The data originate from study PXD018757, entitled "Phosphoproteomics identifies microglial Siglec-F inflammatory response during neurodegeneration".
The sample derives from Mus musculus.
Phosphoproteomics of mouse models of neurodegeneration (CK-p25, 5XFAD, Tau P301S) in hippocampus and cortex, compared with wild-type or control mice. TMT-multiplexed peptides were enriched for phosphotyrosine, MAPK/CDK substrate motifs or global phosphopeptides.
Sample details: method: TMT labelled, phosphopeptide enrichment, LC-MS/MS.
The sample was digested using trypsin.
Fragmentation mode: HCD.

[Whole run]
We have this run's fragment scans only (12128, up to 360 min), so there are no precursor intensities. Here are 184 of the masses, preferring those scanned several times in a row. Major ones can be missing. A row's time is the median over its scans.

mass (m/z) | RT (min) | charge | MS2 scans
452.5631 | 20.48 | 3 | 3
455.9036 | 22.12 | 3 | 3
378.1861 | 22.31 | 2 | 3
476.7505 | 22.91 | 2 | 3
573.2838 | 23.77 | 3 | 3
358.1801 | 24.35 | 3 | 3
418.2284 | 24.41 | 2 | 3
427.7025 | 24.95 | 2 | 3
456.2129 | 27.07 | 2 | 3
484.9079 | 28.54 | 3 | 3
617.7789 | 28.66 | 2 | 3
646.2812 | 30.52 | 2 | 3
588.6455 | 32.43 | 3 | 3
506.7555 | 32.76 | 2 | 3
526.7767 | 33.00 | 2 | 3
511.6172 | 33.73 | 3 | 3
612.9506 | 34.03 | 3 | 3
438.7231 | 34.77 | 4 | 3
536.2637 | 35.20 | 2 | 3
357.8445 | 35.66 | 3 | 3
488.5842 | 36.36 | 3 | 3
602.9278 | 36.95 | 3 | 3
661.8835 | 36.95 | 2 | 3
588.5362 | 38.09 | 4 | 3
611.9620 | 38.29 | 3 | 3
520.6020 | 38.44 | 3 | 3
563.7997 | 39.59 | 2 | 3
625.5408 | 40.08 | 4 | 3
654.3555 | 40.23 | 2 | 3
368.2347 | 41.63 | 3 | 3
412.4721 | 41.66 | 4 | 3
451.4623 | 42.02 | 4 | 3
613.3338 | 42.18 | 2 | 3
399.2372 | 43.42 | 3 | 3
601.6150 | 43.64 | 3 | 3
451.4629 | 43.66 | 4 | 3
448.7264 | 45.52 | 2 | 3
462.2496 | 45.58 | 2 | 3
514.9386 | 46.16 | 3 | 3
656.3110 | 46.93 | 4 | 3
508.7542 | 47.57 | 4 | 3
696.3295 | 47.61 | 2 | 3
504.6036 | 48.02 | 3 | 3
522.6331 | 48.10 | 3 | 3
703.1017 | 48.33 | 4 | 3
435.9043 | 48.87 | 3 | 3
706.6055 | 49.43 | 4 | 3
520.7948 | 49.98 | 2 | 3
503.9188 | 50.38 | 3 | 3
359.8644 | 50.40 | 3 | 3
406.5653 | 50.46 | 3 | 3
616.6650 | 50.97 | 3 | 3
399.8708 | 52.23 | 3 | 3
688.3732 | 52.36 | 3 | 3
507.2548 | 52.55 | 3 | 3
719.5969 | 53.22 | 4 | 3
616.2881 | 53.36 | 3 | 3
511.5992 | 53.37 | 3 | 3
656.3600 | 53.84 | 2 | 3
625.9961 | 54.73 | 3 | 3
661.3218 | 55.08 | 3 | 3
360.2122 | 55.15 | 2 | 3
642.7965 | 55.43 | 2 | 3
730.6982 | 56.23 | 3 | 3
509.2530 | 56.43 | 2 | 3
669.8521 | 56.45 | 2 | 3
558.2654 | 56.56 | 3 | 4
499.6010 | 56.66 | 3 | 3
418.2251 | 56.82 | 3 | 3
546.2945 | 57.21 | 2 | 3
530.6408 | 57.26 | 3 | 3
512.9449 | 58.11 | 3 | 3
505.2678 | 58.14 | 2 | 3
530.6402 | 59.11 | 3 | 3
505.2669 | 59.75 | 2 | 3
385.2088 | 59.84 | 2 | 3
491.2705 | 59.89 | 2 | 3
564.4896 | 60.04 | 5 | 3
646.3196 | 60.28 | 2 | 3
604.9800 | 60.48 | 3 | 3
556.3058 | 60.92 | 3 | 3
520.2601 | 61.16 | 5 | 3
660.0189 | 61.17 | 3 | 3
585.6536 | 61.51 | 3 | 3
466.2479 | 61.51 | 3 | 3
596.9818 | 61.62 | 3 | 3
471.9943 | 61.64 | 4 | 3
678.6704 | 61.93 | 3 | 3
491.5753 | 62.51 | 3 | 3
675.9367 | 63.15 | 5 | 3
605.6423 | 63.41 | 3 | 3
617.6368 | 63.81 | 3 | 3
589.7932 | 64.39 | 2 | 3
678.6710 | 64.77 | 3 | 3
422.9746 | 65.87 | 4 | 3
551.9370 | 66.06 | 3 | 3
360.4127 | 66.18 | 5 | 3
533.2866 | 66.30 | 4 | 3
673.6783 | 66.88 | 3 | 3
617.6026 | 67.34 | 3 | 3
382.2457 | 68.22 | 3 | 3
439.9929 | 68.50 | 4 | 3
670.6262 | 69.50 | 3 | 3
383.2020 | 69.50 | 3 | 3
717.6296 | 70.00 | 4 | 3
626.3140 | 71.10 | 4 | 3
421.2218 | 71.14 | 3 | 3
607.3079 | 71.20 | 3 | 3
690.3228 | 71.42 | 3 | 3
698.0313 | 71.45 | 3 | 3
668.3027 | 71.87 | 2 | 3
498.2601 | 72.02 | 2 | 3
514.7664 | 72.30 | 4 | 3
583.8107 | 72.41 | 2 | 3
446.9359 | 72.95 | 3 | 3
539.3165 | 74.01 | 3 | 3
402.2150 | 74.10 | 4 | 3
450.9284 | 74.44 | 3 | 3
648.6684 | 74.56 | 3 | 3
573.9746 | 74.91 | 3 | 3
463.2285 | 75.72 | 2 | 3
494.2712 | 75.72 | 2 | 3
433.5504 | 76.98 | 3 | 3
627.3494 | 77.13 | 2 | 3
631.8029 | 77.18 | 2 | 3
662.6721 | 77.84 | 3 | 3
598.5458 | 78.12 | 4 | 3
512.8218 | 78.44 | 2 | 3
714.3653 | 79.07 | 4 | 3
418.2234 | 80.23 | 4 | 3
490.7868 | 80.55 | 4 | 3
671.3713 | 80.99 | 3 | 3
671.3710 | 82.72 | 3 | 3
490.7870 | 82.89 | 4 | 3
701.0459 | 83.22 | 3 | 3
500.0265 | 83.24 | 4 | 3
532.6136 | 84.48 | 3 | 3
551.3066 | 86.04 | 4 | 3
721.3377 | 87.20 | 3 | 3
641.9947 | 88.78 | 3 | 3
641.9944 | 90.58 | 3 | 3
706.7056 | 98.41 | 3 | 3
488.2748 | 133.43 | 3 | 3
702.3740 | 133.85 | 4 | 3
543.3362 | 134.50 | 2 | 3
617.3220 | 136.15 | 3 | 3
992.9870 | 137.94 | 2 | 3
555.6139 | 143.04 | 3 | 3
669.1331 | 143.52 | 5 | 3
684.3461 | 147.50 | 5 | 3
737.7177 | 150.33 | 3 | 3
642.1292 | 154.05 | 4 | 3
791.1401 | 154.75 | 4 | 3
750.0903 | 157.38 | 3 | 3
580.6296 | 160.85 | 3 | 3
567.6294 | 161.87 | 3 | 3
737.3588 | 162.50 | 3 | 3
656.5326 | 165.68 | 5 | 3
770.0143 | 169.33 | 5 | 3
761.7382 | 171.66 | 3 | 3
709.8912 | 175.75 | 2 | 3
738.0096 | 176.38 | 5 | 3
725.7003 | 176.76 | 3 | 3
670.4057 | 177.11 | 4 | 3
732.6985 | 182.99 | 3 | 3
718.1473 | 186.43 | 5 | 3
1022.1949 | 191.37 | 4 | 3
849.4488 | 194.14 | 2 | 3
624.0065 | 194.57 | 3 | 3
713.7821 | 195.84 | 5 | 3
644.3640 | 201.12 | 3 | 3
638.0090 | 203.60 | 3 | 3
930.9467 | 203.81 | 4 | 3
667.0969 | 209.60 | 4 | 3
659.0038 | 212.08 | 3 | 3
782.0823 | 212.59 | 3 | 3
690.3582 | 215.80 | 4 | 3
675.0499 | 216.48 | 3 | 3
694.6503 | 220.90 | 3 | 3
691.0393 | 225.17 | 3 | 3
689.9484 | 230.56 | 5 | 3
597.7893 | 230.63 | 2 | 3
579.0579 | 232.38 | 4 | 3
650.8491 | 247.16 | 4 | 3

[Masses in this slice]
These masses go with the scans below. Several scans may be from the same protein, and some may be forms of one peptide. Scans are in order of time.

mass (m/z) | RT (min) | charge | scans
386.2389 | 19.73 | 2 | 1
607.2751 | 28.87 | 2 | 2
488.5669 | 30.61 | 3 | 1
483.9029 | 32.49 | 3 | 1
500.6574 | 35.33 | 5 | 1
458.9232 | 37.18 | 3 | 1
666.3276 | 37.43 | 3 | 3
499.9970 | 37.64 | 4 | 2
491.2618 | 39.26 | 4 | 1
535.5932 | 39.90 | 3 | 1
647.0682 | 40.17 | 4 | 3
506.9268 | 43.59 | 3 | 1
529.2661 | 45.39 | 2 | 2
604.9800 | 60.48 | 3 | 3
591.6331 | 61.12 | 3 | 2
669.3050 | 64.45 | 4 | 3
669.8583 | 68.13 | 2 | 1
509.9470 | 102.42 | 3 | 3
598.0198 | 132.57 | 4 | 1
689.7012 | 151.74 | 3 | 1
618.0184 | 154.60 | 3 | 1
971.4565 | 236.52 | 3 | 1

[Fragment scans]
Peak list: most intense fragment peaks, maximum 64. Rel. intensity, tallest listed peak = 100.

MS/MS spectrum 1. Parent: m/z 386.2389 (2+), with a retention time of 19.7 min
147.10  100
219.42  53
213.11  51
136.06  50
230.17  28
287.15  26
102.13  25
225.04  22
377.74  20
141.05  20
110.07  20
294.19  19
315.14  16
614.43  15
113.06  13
First choice: no peptide assigned

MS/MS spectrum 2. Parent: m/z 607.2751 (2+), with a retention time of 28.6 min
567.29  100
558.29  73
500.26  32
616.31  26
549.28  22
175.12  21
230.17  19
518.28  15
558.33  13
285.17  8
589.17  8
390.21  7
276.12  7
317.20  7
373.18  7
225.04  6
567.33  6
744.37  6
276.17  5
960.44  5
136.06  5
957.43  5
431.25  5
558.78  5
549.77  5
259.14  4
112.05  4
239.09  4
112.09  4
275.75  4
First choice: [+229.1629]-SNS[+79.9663]PENTR, 99%
Source protein: Phospholipid phosphatase-related protein type 4 (Plppr4, Q7TME0)
Interpreted peaks:
mz,ion
112.09,imm(R-NH3)
175.12,y1
230.17,cleaved tag
259.14,y2-NH3
276.17,y2
317.20,b1
373.18,y3-NH3
390.21,y3
431.25,b2
500.26,b3-H3PO4
558.29,p-H3PO4^2
616.31,y5

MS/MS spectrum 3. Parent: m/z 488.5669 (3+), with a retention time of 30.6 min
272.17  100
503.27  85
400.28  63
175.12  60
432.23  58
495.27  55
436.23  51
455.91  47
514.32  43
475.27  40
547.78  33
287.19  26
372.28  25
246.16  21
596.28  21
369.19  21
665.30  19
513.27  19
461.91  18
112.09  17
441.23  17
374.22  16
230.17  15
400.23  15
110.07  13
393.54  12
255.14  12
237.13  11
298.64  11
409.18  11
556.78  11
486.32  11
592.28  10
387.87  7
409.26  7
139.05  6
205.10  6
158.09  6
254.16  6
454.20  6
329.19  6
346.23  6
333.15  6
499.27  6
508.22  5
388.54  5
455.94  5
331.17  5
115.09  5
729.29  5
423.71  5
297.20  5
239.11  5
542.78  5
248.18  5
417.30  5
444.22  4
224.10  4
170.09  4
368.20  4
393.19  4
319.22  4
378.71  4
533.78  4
First choice: [+229.1629]-GSEPRDPGS[+79.9663]PR, 99%
Source protein: Arf-GAP with GTPase, ANK repeat and PH domain-containing protein 2 (Agap2, Q3UHD9)
Interpreted peaks:
mz,ion
112.09,imm(R-NH3)
158.09,y1-NH3
175.12,y1
230.17,cleaved tag
254.16,y2-H2O
255.14,y2-NH3
272.17,y2
287.19,b1
346.23,a2
369.19,int(PRD)
374.22,b2
378.71,b5^2
432.23,y8-H3PO4^2
436.23,b6^2
455.91,p-H3PO4^3
475.27,a3
495.27,y5-H3PO4
503.27,b3
513.27,b8^2
547.78,b9-H3PO4^2

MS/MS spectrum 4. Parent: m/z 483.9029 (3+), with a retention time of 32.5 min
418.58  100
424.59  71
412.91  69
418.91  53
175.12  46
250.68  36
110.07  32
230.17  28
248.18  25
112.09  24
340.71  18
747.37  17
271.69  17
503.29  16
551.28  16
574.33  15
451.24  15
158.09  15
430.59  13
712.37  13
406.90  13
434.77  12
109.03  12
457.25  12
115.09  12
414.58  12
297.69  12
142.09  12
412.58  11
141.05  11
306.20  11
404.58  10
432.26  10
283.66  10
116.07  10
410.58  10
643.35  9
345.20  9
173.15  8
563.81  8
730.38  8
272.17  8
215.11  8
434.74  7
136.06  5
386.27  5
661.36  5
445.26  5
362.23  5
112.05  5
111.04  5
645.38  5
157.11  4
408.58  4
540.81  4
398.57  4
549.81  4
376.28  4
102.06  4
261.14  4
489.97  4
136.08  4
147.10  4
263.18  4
First choice: [+229.1629]-RRS[+79.9663]S[+79.9663]AASLGR, 99%
Source protein: Arf-GAP with GTPase, ANK repeat and PH domain-containing protein 2 (Agap2, Q3UHD9)
Interpreted peaks:
mz,ion
112.09,imm(R-NH3)
157.11,y1-H2O
158.09,y1-NH3
175.12,y1
215.11,y2-NH3
230.17,cleaved tag
263.18,b2-NH3^2
271.69,b2^2
306.20,b3-H3PO4^2
386.27,b1
432.26,y4
503.29,y5
574.33,y6
643.35,y7-H3PO4

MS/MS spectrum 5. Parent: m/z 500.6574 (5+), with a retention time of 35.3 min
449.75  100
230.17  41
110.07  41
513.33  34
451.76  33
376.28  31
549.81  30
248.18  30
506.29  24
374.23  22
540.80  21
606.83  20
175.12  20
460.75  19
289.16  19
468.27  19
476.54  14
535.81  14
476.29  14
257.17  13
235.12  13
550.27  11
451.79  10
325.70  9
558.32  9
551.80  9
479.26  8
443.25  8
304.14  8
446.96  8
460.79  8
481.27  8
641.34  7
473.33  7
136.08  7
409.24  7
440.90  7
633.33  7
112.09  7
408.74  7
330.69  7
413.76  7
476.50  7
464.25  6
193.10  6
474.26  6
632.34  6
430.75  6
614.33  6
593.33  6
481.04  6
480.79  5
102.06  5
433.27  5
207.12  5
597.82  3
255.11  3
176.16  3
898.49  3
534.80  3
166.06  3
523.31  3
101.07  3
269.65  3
First choice: [+229.1629]-VRPNSDLSNSTGQS[+79.9663]PHHK[+229.1629], 98%
Source protein: MAP/microtubule affinity-regulating kinase 3 (Mark3, Q03141)
Interpreted peaks:
mz,ion
101.07,imm(Q)
110.07,imm(H)
112.09,imm(R-NH3)
207.12,int(PH-CO)
230.17,cleaved tag
235.12,int(PH)
257.17,y2^2
325.70,y3^2
374.23,y4^2
376.28,y1
408.74,y5-H3PO4^2
409.24,y5-H3PO4^2 iso1
449.75,b6^2
506.29,b7^2
513.33,y2
540.80,b8-H2O^2
549.81,b8^2
550.27,y7^2
551.80,y8-H3PO4^2
597.82,b9-H2O^2
606.83,b9^2
641.34,b10-H2O^2
898.49,b6

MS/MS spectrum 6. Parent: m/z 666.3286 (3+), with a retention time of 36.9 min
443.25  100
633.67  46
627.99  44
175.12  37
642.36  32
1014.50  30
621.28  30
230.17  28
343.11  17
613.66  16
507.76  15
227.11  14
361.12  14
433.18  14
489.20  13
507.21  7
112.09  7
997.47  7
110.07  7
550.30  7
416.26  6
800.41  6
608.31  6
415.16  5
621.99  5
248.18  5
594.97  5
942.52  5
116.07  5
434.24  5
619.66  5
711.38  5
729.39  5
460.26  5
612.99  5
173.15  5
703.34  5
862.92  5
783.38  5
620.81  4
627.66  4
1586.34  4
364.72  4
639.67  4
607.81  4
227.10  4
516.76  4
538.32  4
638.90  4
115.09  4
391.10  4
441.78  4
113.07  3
First choice: [+229.1629]-TES[+79.9663]RDVDSRPEIQR, 85%; alternatively [+229.1629]-T[+79.9663]ESRDVDSRPEIQR, 15%
The peaks do not settle the modification site.
Source protein: CKLF-like MARVEL transmembrane domain-containing protein 4 (Cmtm4, Q8CJ61)
Interpreted peaks for the leading candidate:
mz,ion
112.09,imm(R-NH3)
175.12,y1
227.10,int(PE)
230.17,cleaved tag
416.26,y3
434.24,y7-H2O^2
443.25,y7^2
460.26,b2
507.76,b7-H3PO4^2
550.30,y9^2
607.81,y10^2
608.31,y10^2 iso1
633.67,p-H3PO4^3
642.36,y5
800.41,b5-H3PO4
1014.50,b7-H3PO4

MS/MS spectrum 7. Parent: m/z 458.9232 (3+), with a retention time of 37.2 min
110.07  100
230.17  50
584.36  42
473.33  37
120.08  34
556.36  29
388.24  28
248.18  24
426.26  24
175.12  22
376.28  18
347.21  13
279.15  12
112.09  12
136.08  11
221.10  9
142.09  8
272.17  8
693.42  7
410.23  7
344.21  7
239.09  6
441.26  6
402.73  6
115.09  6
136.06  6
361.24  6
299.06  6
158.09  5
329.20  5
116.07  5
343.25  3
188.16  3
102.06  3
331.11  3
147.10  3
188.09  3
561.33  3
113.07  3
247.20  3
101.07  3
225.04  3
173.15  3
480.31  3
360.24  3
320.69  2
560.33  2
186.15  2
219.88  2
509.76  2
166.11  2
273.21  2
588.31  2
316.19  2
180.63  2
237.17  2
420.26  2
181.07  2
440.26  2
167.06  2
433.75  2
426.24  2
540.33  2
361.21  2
First choice: [+229.1629]-GTPVHT[+79.9663]PK[+229.1629], 99%
Source protein: Serine/threonine-protein kinase BRSK2 (Brsk2, Q69Z98)
Interpreted peaks:
mz,ion
110.07,imm(H)
230.17,cleaved tag
237.17,y2^2
347.21,y4-H3PO4^2
360.24,a2
361.21,b5^2
376.28,y1
388.24,b2
402.73,b6-H3PO4^2
426.26,p-H3PO4^3
473.33,y2
556.36,y3-H3PO4
584.36,b4
693.42,y4-H3PO4

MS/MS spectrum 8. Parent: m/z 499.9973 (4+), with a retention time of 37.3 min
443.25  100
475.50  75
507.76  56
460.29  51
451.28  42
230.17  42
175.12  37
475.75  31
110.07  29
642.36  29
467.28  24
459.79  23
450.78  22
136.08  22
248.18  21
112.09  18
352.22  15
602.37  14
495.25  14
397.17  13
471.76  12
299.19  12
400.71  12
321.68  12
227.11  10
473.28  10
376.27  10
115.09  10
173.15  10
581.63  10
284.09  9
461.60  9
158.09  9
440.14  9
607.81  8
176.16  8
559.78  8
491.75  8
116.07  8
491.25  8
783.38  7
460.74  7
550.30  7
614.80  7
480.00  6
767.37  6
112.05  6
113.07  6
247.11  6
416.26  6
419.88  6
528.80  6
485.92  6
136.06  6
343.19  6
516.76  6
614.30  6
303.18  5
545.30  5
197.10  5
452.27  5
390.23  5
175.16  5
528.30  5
The same neutral mass as scan 6, at another charge and at about the same time. A modification may sit on another residue here, which would move the fragments between the two sites. Recurring here: that scan's y1, y3, y5, y7^2, y9^2 and y10^2.
First choice: [+229.1629]-T[+79.9663]ESRDVDSRPEIQR, 80%; alternatively [+229.1629]-TES[+79.9663]RDVDSRPEIQR, 15%
The peaks do not settle the modification site.
Source protein: CKLF-like MARVEL transmembrane domain-containing protein 4 (Cmtm4, Q8CJ61)
Interpreted peaks for the leading candidate:
mz,ion
112.09,imm(R-NH3)
158.09,y1-NH3
175.12,y1
230.17,cleaved tag
303.18,y2
321.68,y5^2
343.19,b4-H3PO4^2
400.71,b5-H3PO4^2
416.26,y3
443.25,y7^2
475.50,p-H3PO4^4
475.75,p-H3PO4^4 iso1
507.76,b7-H3PO4^2
545.30,y4
550.30,y9^2
607.81,y10^2
642.36,y5

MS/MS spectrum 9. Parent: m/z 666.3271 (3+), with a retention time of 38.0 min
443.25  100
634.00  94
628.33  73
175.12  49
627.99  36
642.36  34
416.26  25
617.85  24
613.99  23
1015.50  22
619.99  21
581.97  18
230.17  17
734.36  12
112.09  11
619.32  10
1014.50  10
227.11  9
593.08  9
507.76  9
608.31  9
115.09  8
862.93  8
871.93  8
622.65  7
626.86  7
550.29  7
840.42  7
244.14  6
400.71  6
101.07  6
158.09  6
First choice: [+229.1629]-TES[+79.9663]RDVDSRPEIQR, 45%; alternatively [+229.1629]-T[+79.9663]ESRDVDSRPEIQR, 45%
The peaks do not settle the modification site.
Source protein: CKLF-like MARVEL transmembrane domain-containing protein 4 (Cmtm4, Q8CJ61)
Interpreted peaks for the leading candidate:
mz,ion
101.07,imm(Q)
112.09,imm(R-NH3)
158.09,y1-NH3
175.12,y1
230.17,cleaved tag
400.71,b5-H3PO4^2
416.26,y3
443.25,y7^2
507.76,b7-H3PO4^2
550.29,y9^2
642.36,y5
1014.50,b7-H3PO4

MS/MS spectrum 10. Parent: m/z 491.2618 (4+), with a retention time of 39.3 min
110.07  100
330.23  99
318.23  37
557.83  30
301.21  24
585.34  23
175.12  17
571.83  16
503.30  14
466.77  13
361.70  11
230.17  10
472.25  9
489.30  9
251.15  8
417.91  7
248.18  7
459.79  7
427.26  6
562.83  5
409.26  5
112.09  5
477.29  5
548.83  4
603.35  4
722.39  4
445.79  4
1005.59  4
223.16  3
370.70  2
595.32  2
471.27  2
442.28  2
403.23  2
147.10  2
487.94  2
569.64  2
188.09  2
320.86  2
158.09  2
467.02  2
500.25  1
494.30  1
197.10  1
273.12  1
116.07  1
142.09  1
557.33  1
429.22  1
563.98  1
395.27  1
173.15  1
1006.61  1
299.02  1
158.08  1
First choice: [+229.1629]-K[+229.1629]TETSHHLS[+79.9663]LDR, 99%
Source protein: Arf-GAP with SH3 domain, ANK repeat and PH domain-containing protein 1 (Asap1, Q9QWY8)
Interpreted peaks:
mz,ion
110.07,imm(H)
112.09,imm(R-NH3)
158.09,y1-NH3
175.12,y1
223.16,int(HL-CO)
230.17,cleaved tag
251.15,int(HL)
273.12,y2-NH3
361.70,y6-H3PO4^2
403.23,y3
409.26,b3^2
459.79,b4^2
466.77,p-H3PO4^4
467.02,p-H3PO4^4 iso1
472.25,y4-H3PO4
494.30,b5-H2O^2
503.30,b5^2
562.83,b6-H2O^2
571.83,b6^2
585.34,y5-H3PO4
722.39,y6-H3PO4
1005.59,b5

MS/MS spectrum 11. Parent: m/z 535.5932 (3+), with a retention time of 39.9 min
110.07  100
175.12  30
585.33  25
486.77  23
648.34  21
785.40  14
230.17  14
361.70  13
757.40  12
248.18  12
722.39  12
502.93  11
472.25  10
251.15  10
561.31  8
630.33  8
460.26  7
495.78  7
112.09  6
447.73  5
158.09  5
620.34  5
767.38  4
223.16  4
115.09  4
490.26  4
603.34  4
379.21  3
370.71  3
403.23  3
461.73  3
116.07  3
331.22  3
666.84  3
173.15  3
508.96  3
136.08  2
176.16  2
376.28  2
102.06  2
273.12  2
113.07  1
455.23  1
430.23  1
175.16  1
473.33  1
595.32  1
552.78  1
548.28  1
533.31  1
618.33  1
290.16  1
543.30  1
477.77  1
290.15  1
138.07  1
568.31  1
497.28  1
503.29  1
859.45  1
Compared with scan 10, the neutral mass is about 357.26 Da lighter. Recurring here: scan 10's y1 and y3. Moved by the same mass: scan 10's b5 to 648.34 (b4 here).
First choice: [+229.1629]-TETSHHLS[+79.9663]LDR, 99%
Source protein: Arf-GAP with SH3 domain, ANK repeat and PH domain-containing protein 1 (Asap1, Q9QWY8)
Interpreted peaks:
mz,ion
102.06,imm(E)
110.07,imm(H)
112.09,imm(R-NH3)
158.09,y1-NH3
175.12,y1
223.16,int(HL-CO)
230.17,cleaved tag
251.15,int(HL)
273.12,y2-NH3
290.15,y2
331.22,b1
361.70,y6-H3PO4^2
403.23,y3
430.23,y7-H3PO4^2
460.26,b2
461.73,b6^2
472.25,y4-H3PO4
502.93,p-H3PO4^3
533.31,a3
543.30,b3-H2O
552.78,b8-H3PO4^2
561.31,b3
585.33,y5-H3PO4
620.34,a4
630.33,b4-H2O
648.34,b4
666.84,b10-H3PO4^2
722.39,y6-H3PO4
757.40,a5
767.38,b5-H2O
785.40,b5
859.45,y7-H3PO4

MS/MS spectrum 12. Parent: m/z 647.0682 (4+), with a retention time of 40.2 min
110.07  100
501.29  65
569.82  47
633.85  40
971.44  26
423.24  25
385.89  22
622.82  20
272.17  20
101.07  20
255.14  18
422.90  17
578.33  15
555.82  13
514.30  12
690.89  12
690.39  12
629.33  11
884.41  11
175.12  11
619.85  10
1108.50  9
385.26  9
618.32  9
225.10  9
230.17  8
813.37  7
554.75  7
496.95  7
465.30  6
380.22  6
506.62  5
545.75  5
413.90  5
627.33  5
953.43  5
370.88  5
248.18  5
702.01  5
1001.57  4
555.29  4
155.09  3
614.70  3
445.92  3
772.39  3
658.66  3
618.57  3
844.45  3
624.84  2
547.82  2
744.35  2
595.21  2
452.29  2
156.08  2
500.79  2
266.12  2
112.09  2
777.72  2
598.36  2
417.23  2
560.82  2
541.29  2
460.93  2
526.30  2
First choice: [+229.1629]-K[+229.1629]QGGGDHQIHSAS[+79.9663]DDEIPR, 95%
Source protein: BTB/POZ domain-containing protein 8 (Btbd8, D3YUB6)
Interpreted peaks:
mz,ion
101.07,imm(Q)
110.07,imm(H)
112.09,imm(R-NH3)
175.12,y1
225.10,int(HS)
230.17,cleaved tag
255.14,y2-NH3
266.12,int(HQ)
272.17,y2
380.22,b7^3
385.26,y3
422.90,b8^3
423.24,b8^3 iso1
501.29,b6^2
514.30,y4
554.75,y10-H3PO4^2
560.82,b7-H2O^2
569.82,b7^2
624.84,b8-H2O^2
629.33,y5
633.85,b8^2
690.39,b9^2
690.89,b9^2 iso1
744.35,y6
813.37,y7-H3PO4
884.41,y8-H3PO4
971.44,y9-H3PO4
1001.57,b6
1108.50,y10-H3PO4

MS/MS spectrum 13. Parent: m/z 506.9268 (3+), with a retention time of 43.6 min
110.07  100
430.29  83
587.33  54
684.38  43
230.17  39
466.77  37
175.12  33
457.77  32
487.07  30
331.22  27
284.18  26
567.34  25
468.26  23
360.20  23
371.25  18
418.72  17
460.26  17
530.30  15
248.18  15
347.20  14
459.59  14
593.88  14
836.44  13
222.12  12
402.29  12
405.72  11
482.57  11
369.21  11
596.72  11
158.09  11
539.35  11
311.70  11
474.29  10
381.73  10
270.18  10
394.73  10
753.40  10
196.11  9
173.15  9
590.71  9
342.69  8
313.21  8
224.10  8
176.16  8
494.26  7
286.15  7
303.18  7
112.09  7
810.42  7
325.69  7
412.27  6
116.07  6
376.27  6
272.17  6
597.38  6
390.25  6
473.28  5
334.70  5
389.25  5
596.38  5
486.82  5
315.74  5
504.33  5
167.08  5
First choice: [+229.1629]-TVHTS[+79.9663]PGGGLGAR, 90%; alternatively [+229.1629]-TVHT[+79.9663]SPGGGLGAR, 10%
The peaks do not settle the modification site.
Source protein: Phospholipid phosphatase-related protein type 4 (Plppr4, Q7TME0)
Interpreted peaks for the leading candidate:
mz,ion
110.07,imm(H)
112.09,imm(R-NH3)
158.09,y1-NH3
175.12,y1
230.17,cleaved tag
284.18,b3^2
286.15,y3-NH3
303.18,y3
325.69,b4-H2O^2
331.22,b1
334.70,b4^2
342.69,y8^2
369.21,b5-H3PO4^2
402.29,a2
412.27,b2-H2O
430.29,b2
473.28,y5
530.30,y6
539.35,a3
567.34,b3
587.33,y7
684.38,y8
753.40,y9-H3PO4

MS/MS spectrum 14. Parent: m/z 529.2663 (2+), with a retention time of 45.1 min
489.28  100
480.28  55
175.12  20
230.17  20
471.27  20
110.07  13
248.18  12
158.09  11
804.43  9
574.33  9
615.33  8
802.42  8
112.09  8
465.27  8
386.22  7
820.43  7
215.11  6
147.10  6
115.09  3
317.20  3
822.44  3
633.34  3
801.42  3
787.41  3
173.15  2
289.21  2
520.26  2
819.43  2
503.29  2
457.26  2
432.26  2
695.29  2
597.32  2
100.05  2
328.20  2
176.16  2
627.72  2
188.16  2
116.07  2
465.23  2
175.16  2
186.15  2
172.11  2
Relative to scan 4, this peptide measures about 392.17 Da lighter. The peaks in common include that scan's y1, y4, y5 and y6.
First choice: [+229.1629]-SS[+79.9663]AASLGR, 95%
Source protein: Arf-GAP with GTPase, ANK repeat and PH domain-containing protein 2 (Agap2, Q3UHD9)
Interpreted peaks:
mz,ion
112.09,imm(R-NH3)
158.09,y1-NH3
175.12,y1
215.11,y2-NH3
230.17,cleaved tag
289.21,a1
317.20,b1
328.20,y3-NH3
386.22,b2-H3PO4
432.26,y4
457.26,b3-H3PO4
480.28,p-H3PO4^2
503.29,y5
520.26,p-H2O^2
574.33,y6
615.33,b5-H3PO4
695.29,b5-H2O

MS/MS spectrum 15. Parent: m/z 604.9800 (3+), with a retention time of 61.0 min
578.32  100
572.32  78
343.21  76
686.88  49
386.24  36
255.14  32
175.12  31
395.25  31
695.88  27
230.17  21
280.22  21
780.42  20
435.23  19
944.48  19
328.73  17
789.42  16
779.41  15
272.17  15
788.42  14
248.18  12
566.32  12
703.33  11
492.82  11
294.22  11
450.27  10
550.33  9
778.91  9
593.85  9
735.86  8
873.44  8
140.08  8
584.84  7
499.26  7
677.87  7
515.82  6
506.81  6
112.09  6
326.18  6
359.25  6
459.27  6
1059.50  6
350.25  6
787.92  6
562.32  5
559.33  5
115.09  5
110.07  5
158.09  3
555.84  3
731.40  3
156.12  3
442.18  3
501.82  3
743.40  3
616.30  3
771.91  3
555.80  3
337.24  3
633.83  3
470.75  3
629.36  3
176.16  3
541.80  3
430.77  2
First choice: [+229.1629]-K[+229.1629]S[+79.9663]DAGISSADAPR, 99%
Source protein: Leucine-rich repeat and immunoglobulin-like domain-containing nogo receptor-interacting protein 1 (Lingo1, Q9D1T0)
Interpreted peaks:
mz,ion
112.09,imm(R-NH3)
158.09,y1-NH3
175.12,y1
230.17,cleaved tag
255.14,y2-NH3
272.17,y2
294.22,b1^2
326.18,y3-NH3
328.73,b2-H3PO4^2
343.21,y3
386.24,b3-H3PO4^2
435.23,b3^2
450.27,b5-H3PO4^2
470.75,b4^2
499.26,b5^2
506.81,b6-H3PO4^2
550.33,b7-H3PO4^2
555.80,b6^2
572.32,p-H3PO4^3
593.85,b8-H3PO4^2
616.30,y6
629.36,b9-H3PO4^2
633.83,b8-H2O^2
686.88,b10-H3PO4^2
703.33,y7
735.86,b10^2
873.44,y9
944.48,y10
1059.50,y11

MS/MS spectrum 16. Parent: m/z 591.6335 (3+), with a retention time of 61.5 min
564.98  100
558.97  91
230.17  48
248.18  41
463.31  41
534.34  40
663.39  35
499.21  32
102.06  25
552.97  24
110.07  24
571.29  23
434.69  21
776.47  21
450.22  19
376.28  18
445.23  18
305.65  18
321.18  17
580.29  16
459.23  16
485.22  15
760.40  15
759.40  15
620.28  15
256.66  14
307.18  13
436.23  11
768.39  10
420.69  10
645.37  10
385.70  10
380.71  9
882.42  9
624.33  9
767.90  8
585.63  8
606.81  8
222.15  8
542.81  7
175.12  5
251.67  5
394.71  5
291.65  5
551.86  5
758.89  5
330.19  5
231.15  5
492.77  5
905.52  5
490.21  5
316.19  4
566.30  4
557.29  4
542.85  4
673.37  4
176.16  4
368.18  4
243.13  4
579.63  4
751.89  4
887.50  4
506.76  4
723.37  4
First choice: [+229.1629]-GRS[+79.9663]EEELEASK[+229.1629], 99%
Source protein: [F-actin]-monooxygenase MICAL3 (Mical3, Q8CJ19)
Interpreted peaks:
mz,ion
102.06,imm(E)
222.15,b2^2
230.17,cleaved tag
243.13,int(EL)
256.66,b3-H3PO4^2
305.65,b3^2
321.18,b4-H3PO4^2
376.28,y1
385.70,b5-H3PO4^2
434.69,b5^2
450.22,b6-H3PO4^2
463.31,y2
490.21,b6-H2O^2
499.21,b6^2
506.76,b7-H3PO4^2
534.34,y3
558.97,p-H3PO4^3
571.29,b8-H3PO4^2
585.63,p-H2O^3
606.81,b9-H3PO4^2
620.28,b8^2
645.37,y4-H2O
663.39,y4
776.47,y5
887.50,y6-H2O
905.52,y6

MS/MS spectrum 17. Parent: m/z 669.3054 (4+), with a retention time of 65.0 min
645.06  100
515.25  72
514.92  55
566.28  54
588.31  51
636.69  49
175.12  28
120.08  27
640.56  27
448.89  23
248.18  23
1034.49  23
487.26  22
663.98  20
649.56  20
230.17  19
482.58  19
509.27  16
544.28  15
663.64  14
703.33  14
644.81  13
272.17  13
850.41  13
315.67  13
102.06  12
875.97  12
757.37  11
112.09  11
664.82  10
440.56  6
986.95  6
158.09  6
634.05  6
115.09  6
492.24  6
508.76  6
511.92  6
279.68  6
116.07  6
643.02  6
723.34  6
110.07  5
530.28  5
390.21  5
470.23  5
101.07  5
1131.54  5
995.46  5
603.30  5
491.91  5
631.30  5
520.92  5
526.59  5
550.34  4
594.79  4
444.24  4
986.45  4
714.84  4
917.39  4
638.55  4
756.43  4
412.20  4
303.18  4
First choice: [+229.1629]-ERDSGLEDGRES[+79.9663]PSFDTPSQR, 98%
Source protein: Sodium-driven chloride bicarbonate exchanger (Slc4a10, Q5DTL9)
Interpreted peaks:
mz,ion
101.07,imm(Q)
102.06,imm(E)
112.09,imm(R-NH3)
120.08,imm(F)
158.09,y1-NH3
175.12,y1
230.17,cleaved tag
303.18,y2
315.67,b3^2
390.21,y3
444.24,b6^2
448.89,b10^3
470.23,y4-NH3
487.26,y4
491.91,b11^3
492.24,b11^3 iso1
508.76,b7^2
566.28,b8^2
588.31,y5
594.79,b9^2
644.81,p-H3PO4^4
703.33,y6
723.34,y13-H3PO4^2
757.37,b5-NH3
850.41,y7
1034.49,y9
1131.54,b8

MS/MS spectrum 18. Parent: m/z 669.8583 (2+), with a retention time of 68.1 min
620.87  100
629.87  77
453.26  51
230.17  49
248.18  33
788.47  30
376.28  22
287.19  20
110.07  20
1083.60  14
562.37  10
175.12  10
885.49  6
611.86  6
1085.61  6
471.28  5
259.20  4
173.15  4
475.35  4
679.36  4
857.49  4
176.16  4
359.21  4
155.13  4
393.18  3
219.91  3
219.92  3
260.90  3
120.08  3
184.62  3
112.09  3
First choice: [+229.1629]-GPS[+79.9663]PESVK[+229.1629], 99%
Source protein: Chromosome alignment-maintaining phosphoprotein 1 (Champ1, Q8K327)
Interpreted peaks:
mz,ion
230.17,cleaved tag
259.20,a1
287.19,b1
376.28,y1
453.26,b3-H3PO4
475.35,y2
562.37,y3
620.87,p-H3PO4^2
679.36,b5-H3PO4
788.47,y5
857.49,y6-H3PO4

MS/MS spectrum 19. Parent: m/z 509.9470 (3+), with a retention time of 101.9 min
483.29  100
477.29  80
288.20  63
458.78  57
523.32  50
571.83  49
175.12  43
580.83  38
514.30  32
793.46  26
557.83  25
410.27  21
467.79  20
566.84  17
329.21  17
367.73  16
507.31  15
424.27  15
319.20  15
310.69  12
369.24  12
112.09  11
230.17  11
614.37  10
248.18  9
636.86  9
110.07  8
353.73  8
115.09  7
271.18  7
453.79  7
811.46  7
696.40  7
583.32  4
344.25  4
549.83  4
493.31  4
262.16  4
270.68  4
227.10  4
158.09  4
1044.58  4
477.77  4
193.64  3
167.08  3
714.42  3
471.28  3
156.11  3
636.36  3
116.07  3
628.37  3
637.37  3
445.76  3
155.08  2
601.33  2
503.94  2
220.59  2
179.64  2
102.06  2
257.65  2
First choice: [+229.1629]-RPGPPLS[+79.9663]PEIR, 99%
Source protein: Chromosome alignment-maintaining phosphoprotein 1 (Champ1, Q8K327)
Interpreted peaks:
mz,ion
102.06,imm(E)
112.09,imm(R-NH3)
155.08,int(PG)
158.09,y1-NH3
175.12,y1
193.64,b1^2
227.10,int(PE)
230.17,cleaved tag
257.65,y4^2
262.16,b3-NH3^2
270.68,b3^2
271.18,y2-NH3
288.20,y2
310.69,b4-NH3^2
319.20,b4^2
367.73,b5^2
424.27,b6^2
445.76,y8-H3PO4^2
458.78,b7-H3PO4^2
477.29,p-H3PO4^3
503.94,p-H2O^3
507.31,b8-H3PO4^2
514.30,y4
523.32,b3-NH3
571.83,b9-H3PO4^2
583.32,y5-H3PO4
628.37,b10-H3PO4^2
696.40,y6-H3PO4
793.46,y7-H3PO4
1044.58,y10-H3PO4

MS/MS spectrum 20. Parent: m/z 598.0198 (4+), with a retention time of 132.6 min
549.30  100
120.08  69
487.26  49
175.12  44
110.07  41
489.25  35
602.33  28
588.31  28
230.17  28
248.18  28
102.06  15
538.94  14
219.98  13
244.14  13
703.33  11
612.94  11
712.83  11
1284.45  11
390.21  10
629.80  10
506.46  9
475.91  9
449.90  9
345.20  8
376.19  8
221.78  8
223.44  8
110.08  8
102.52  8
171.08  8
Compared with scan 17, this peptide measures about 285.14 Da lighter. The peaks in common include that scan's y1, y3, y4, y5 and y6.
First choice: [+229.1629]-DSGLEDGRES[+79.9663]PSFDTPSQR, 60%; alternatively [+229.1629]-DSGLEDGRESPS[+79.9663]FDTPSQR, 25%
The peaks do not settle the modification site.
Source protein: Sodium-driven chloride bicarbonate exchanger (Slc4a10, Q5DTL9)
Interpreted peaks for the leading candidate:
mz,ion
102.06,imm(E)
120.08,imm(F)
175.12,y1
230.17,cleaved tag
244.14,y4^2
345.20,b1
390.21,y3
487.26,y4
489.25,b3
588.31,y5
602.33,b4
703.33,y6

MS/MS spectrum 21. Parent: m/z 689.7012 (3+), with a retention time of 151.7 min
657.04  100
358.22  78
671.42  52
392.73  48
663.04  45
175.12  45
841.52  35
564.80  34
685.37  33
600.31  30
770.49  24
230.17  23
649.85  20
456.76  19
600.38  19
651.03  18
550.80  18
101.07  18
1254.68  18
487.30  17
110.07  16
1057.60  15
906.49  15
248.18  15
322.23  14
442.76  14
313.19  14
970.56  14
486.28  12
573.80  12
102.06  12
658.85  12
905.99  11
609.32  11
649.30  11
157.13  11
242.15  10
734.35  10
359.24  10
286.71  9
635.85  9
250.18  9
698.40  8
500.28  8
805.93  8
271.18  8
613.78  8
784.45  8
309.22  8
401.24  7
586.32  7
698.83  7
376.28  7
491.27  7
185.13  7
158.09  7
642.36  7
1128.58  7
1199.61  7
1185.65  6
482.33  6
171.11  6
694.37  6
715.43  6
First choice: [+229.1629]-LRTDS[+79.9663]QSEAVAIQAIR, 99%
Source protein: Arf-GAP with GTPase, ANK repeat and PH domain-containing protein 2 (Agap2, Q3UHD9)
Interpreted peaks:
mz,ion
101.07,imm(Q)
102.06,imm(E)
157.13,int(AI-CO)
158.09,y1-NH3
171.11,int(AV)
175.12,y1
185.13,int(AI)
230.17,cleaved tag
242.15,int(IQ)
250.18,b2^2
271.18,y2-NH3
313.19,int(AIQ)
358.22,b4^2
359.24,y3
392.73,b5-H3PO4^2
456.76,b6-H3PO4^2
482.33,b2-NH3
487.30,y4
500.28,b7-H3PO4^2
564.80,b8-H3PO4^2
600.31,b9-H3PO4^2
600.38,y5
613.78,b8^2
649.30,b9^2
649.85,b10-H3PO4^2
657.04,p-H3PO4^3
671.42,y6
685.37,b11-H3PO4^2
698.40,b4-NH3
698.83,b10^2
715.43,b4
734.35,b11^2
770.49,y7
784.45,b5-H3PO4
805.93,b13-H3PO4^2
841.52,y8
970.56,y9
1057.60,y10
1128.58,b8-H3PO4
1185.65,y11
1199.61,b9-H3PO4
1254.68,y12-H3PO4

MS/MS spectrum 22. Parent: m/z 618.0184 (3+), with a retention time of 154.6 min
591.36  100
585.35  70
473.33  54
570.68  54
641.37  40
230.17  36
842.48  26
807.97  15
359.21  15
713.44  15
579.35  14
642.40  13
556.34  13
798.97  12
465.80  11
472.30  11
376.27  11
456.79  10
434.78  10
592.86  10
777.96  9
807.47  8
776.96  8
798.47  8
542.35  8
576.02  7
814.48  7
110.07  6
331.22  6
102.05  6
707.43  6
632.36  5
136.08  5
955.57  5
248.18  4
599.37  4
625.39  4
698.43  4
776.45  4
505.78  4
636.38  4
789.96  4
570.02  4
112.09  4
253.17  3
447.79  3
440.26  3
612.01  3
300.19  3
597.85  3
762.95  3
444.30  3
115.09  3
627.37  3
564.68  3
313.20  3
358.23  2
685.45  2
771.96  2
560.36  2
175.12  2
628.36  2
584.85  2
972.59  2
First choice: [+229.1629]-ELLGAELRT[+79.9663]SPK[+229.1629], 60%; alternatively [+229.1629]-ELLGAELRTS[+79.9663]PK[+229.1629], 35%
The peaks do not settle the modification site.
Source protein: Arf-GAP with GTPase, ANK repeat and PH domain-containing protein 2 (Agap2, Q3UHD9)
Interpreted peaks for the leading candidate:
mz,ion
102.05,imm(E)
112.09,imm(R-NH3)
230.17,cleaved tag
331.22,a1
359.21,b1
376.27,y1
444.30,a2
456.79,y6-H3PO4^2
472.30,b2
473.33,y2
505.78,y6^2
542.35,y3-H2O
556.34,b8^2
560.36,y3
585.35,p-H3PO4^3
597.85,b9-H3PO4^2
612.01,p-H2O^3
641.37,b10-H3PO4^2
642.40,b4
685.45,a5
698.43,y11-H3PO4^2
713.44,b5
814.48,a6
842.48,b6
955.57,b7

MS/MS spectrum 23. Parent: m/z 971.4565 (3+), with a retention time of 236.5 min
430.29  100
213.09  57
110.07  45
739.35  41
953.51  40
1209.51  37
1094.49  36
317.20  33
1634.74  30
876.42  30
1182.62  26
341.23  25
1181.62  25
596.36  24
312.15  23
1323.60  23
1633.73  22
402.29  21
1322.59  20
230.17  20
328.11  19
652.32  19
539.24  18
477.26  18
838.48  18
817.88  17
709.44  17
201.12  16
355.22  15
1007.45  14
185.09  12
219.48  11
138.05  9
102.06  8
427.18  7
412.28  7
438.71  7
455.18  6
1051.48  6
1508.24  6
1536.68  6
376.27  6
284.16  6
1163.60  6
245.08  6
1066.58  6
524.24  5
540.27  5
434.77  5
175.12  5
First choice: [+229.1629]-SLPS[+79.9663]LEDIDPDVLDSMHSLGC[+57.0215]FR, 99%
Source protein: Serine/threonine-protein kinase BRSK2 (Brsk2, Q69Z98)
Interpreted peaks:
mz,ion
102.06,imm(E)
110.07,imm(H)
175.12,y1
185.09,int(DP-CO)
201.12,int(SL)
213.09,int(DP)
230.17,cleaved tag
245.08,int(ED)
312.15,int(PDV)
317.20,b1
328.11,int(DPD)
402.29,a2
412.28,b2-H2O
427.18,int(DPDV)
430.29,b2
438.71,y7^2
539.24,y4
540.27,int(PDVLD)
596.36,b4-H3PO4
652.32,y5
709.44,b5-H3PO4
739.35,y6
838.48,b6-H3PO4
876.42,y7
953.51,b7-H3PO4
1007.45,y8
1051.48,b7
1066.58,b8-H3PO4
1094.49,y9
1181.62,b9-H3PO4
1182.62,b9-H3PO4 iso1
1209.51,y10
1322.59,y11
1323.60,y11 iso1
1536.68,y13
1633.73,y14
1634.74,y14 iso1

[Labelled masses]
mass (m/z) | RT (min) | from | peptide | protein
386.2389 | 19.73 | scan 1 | unlabelled | -
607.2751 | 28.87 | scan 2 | [+229.1629]-SNS[+79.9663]PENTR | Plppr4
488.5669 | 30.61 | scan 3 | [+229.1629]-GSEPRDPGS[+79.9663]PR | Agap2
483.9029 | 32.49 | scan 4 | [+229.1629]-RRS[+79.9663]S[+79.9663]AASLGR | Agap2
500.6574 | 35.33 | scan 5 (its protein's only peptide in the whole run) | [+229.1629]-VRPNSDLSNSTGQS[+79.9663]PHHK[+229.1629] | Mark3 (rests on one peptide)
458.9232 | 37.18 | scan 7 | [+229.1629]-GTPVHT[+79.9663]PK[+229.1629] | Brsk2
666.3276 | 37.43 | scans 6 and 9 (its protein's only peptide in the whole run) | [+229.1629]-TES[+79.9663]RDVDSRPEIQR (site uncertain) | Cmtm4 (rests on one peptide)
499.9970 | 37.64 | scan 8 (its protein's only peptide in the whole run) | [+229.1629]-T[+79.9663]ESRDVDSRPEIQR (site uncertain) | Cmtm4 (rests on one peptide)
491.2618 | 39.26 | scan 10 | [+229.1629]-K[+229.1629]TETSHHLS[+79.9663]LDR | Asap1
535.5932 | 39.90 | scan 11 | [+229.1629]-TETSHHLS[+79.9663]LDR | Asap1
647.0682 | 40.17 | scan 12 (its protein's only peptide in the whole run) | [+229.1629]-K[+229.1629]QGGGDHQIHSAS[+79.9663]DDEIPR | Btbd8 (rests on one peptide)
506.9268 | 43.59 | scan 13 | [+229.1629]-TVHTS[+79.9663]PGGGLGAR (site uncertain) | Plppr4
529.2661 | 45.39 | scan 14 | [+229.1629]-SS[+79.9663]AASLGR | Agap2
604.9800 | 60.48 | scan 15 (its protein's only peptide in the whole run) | [+229.1629]-K[+229.1629]S[+79.9663]DAGISSADAPR | Lingo1 (rests on one peptide)
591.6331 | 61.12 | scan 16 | [+229.1629]-GRS[+79.9663]EEELEASK[+229.1629] | Mical3
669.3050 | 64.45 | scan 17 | [+229.1629]-ERDSGLEDGRES[+79.9663]PSFDTPSQR | Slc4a10
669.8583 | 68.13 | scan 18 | [+229.1629]-GPS[+79.9663]PESVK[+229.1629] | Champ1
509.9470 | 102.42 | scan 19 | [+229.1629]-RPGPPLS[+79.9663]PEIR | Champ1
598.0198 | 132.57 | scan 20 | [+229.1629]-DSGLEDGRES[+79.9663]PSFDTPSQR (site uncertain) | Slc4a10
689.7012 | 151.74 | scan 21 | [+229.1629]-LRTDS[+79.9663]QSEAVAIQAIR | Agap2
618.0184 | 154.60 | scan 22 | [+229.1629]-ELLGAELRT[+79.9663]SPK[+229.1629] (site uncertain) | Agap2
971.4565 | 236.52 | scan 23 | [+229.1629]-SLPS[+79.9663]LEDIDPDVLDSMHSLGC[+57.0215]FR | Brsk2

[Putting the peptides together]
- Scans 2 and 13: 2 peptides of Phospholipid phosphatase-related protein type 4 (Plppr4, Q7TME0). These scans cover residues 33-45 and 744-751 of its 766 residues.
- Scans 3, 4, 14, 21 and 22: 5 peptides of Arf-GAP with GTPase, ANK repeat and PH domain-containing protein 2 (Agap2, Q3UHD9). These scans cover residues 46-56, 373-384, 917-932 and 1169-1178 of its 1186 residues.
- Scans 7 and 23: 2 peptides of Serine/threonine-protein kinase BRSK2 (Brsk2, Q69Z98). These scans cover residues 292-314 and 447-454 of its 735 residues.
- Scans 10 and 11: 2 peptides of Arf-GAP with SH3 domain, ANK repeat and PH domain-containing protein 1 (Asap1, Q9QWY8). These scans cover residues 920-931 of its 1147 residues.
- Scans 17 and 20: 2 peptides of Sodium-driven chloride bicarbonate exchanger (Slc4a10, Q5DTL9). These scans cover residues 78-98 of its 1118 residues.
- Scans 18 and 19: 2 peptides of Chromosome alignment-maintaining phosphoprotein 1 (Champ1, Q8K327). These scans cover residues 202-209 and 410-420 of its 802 residues.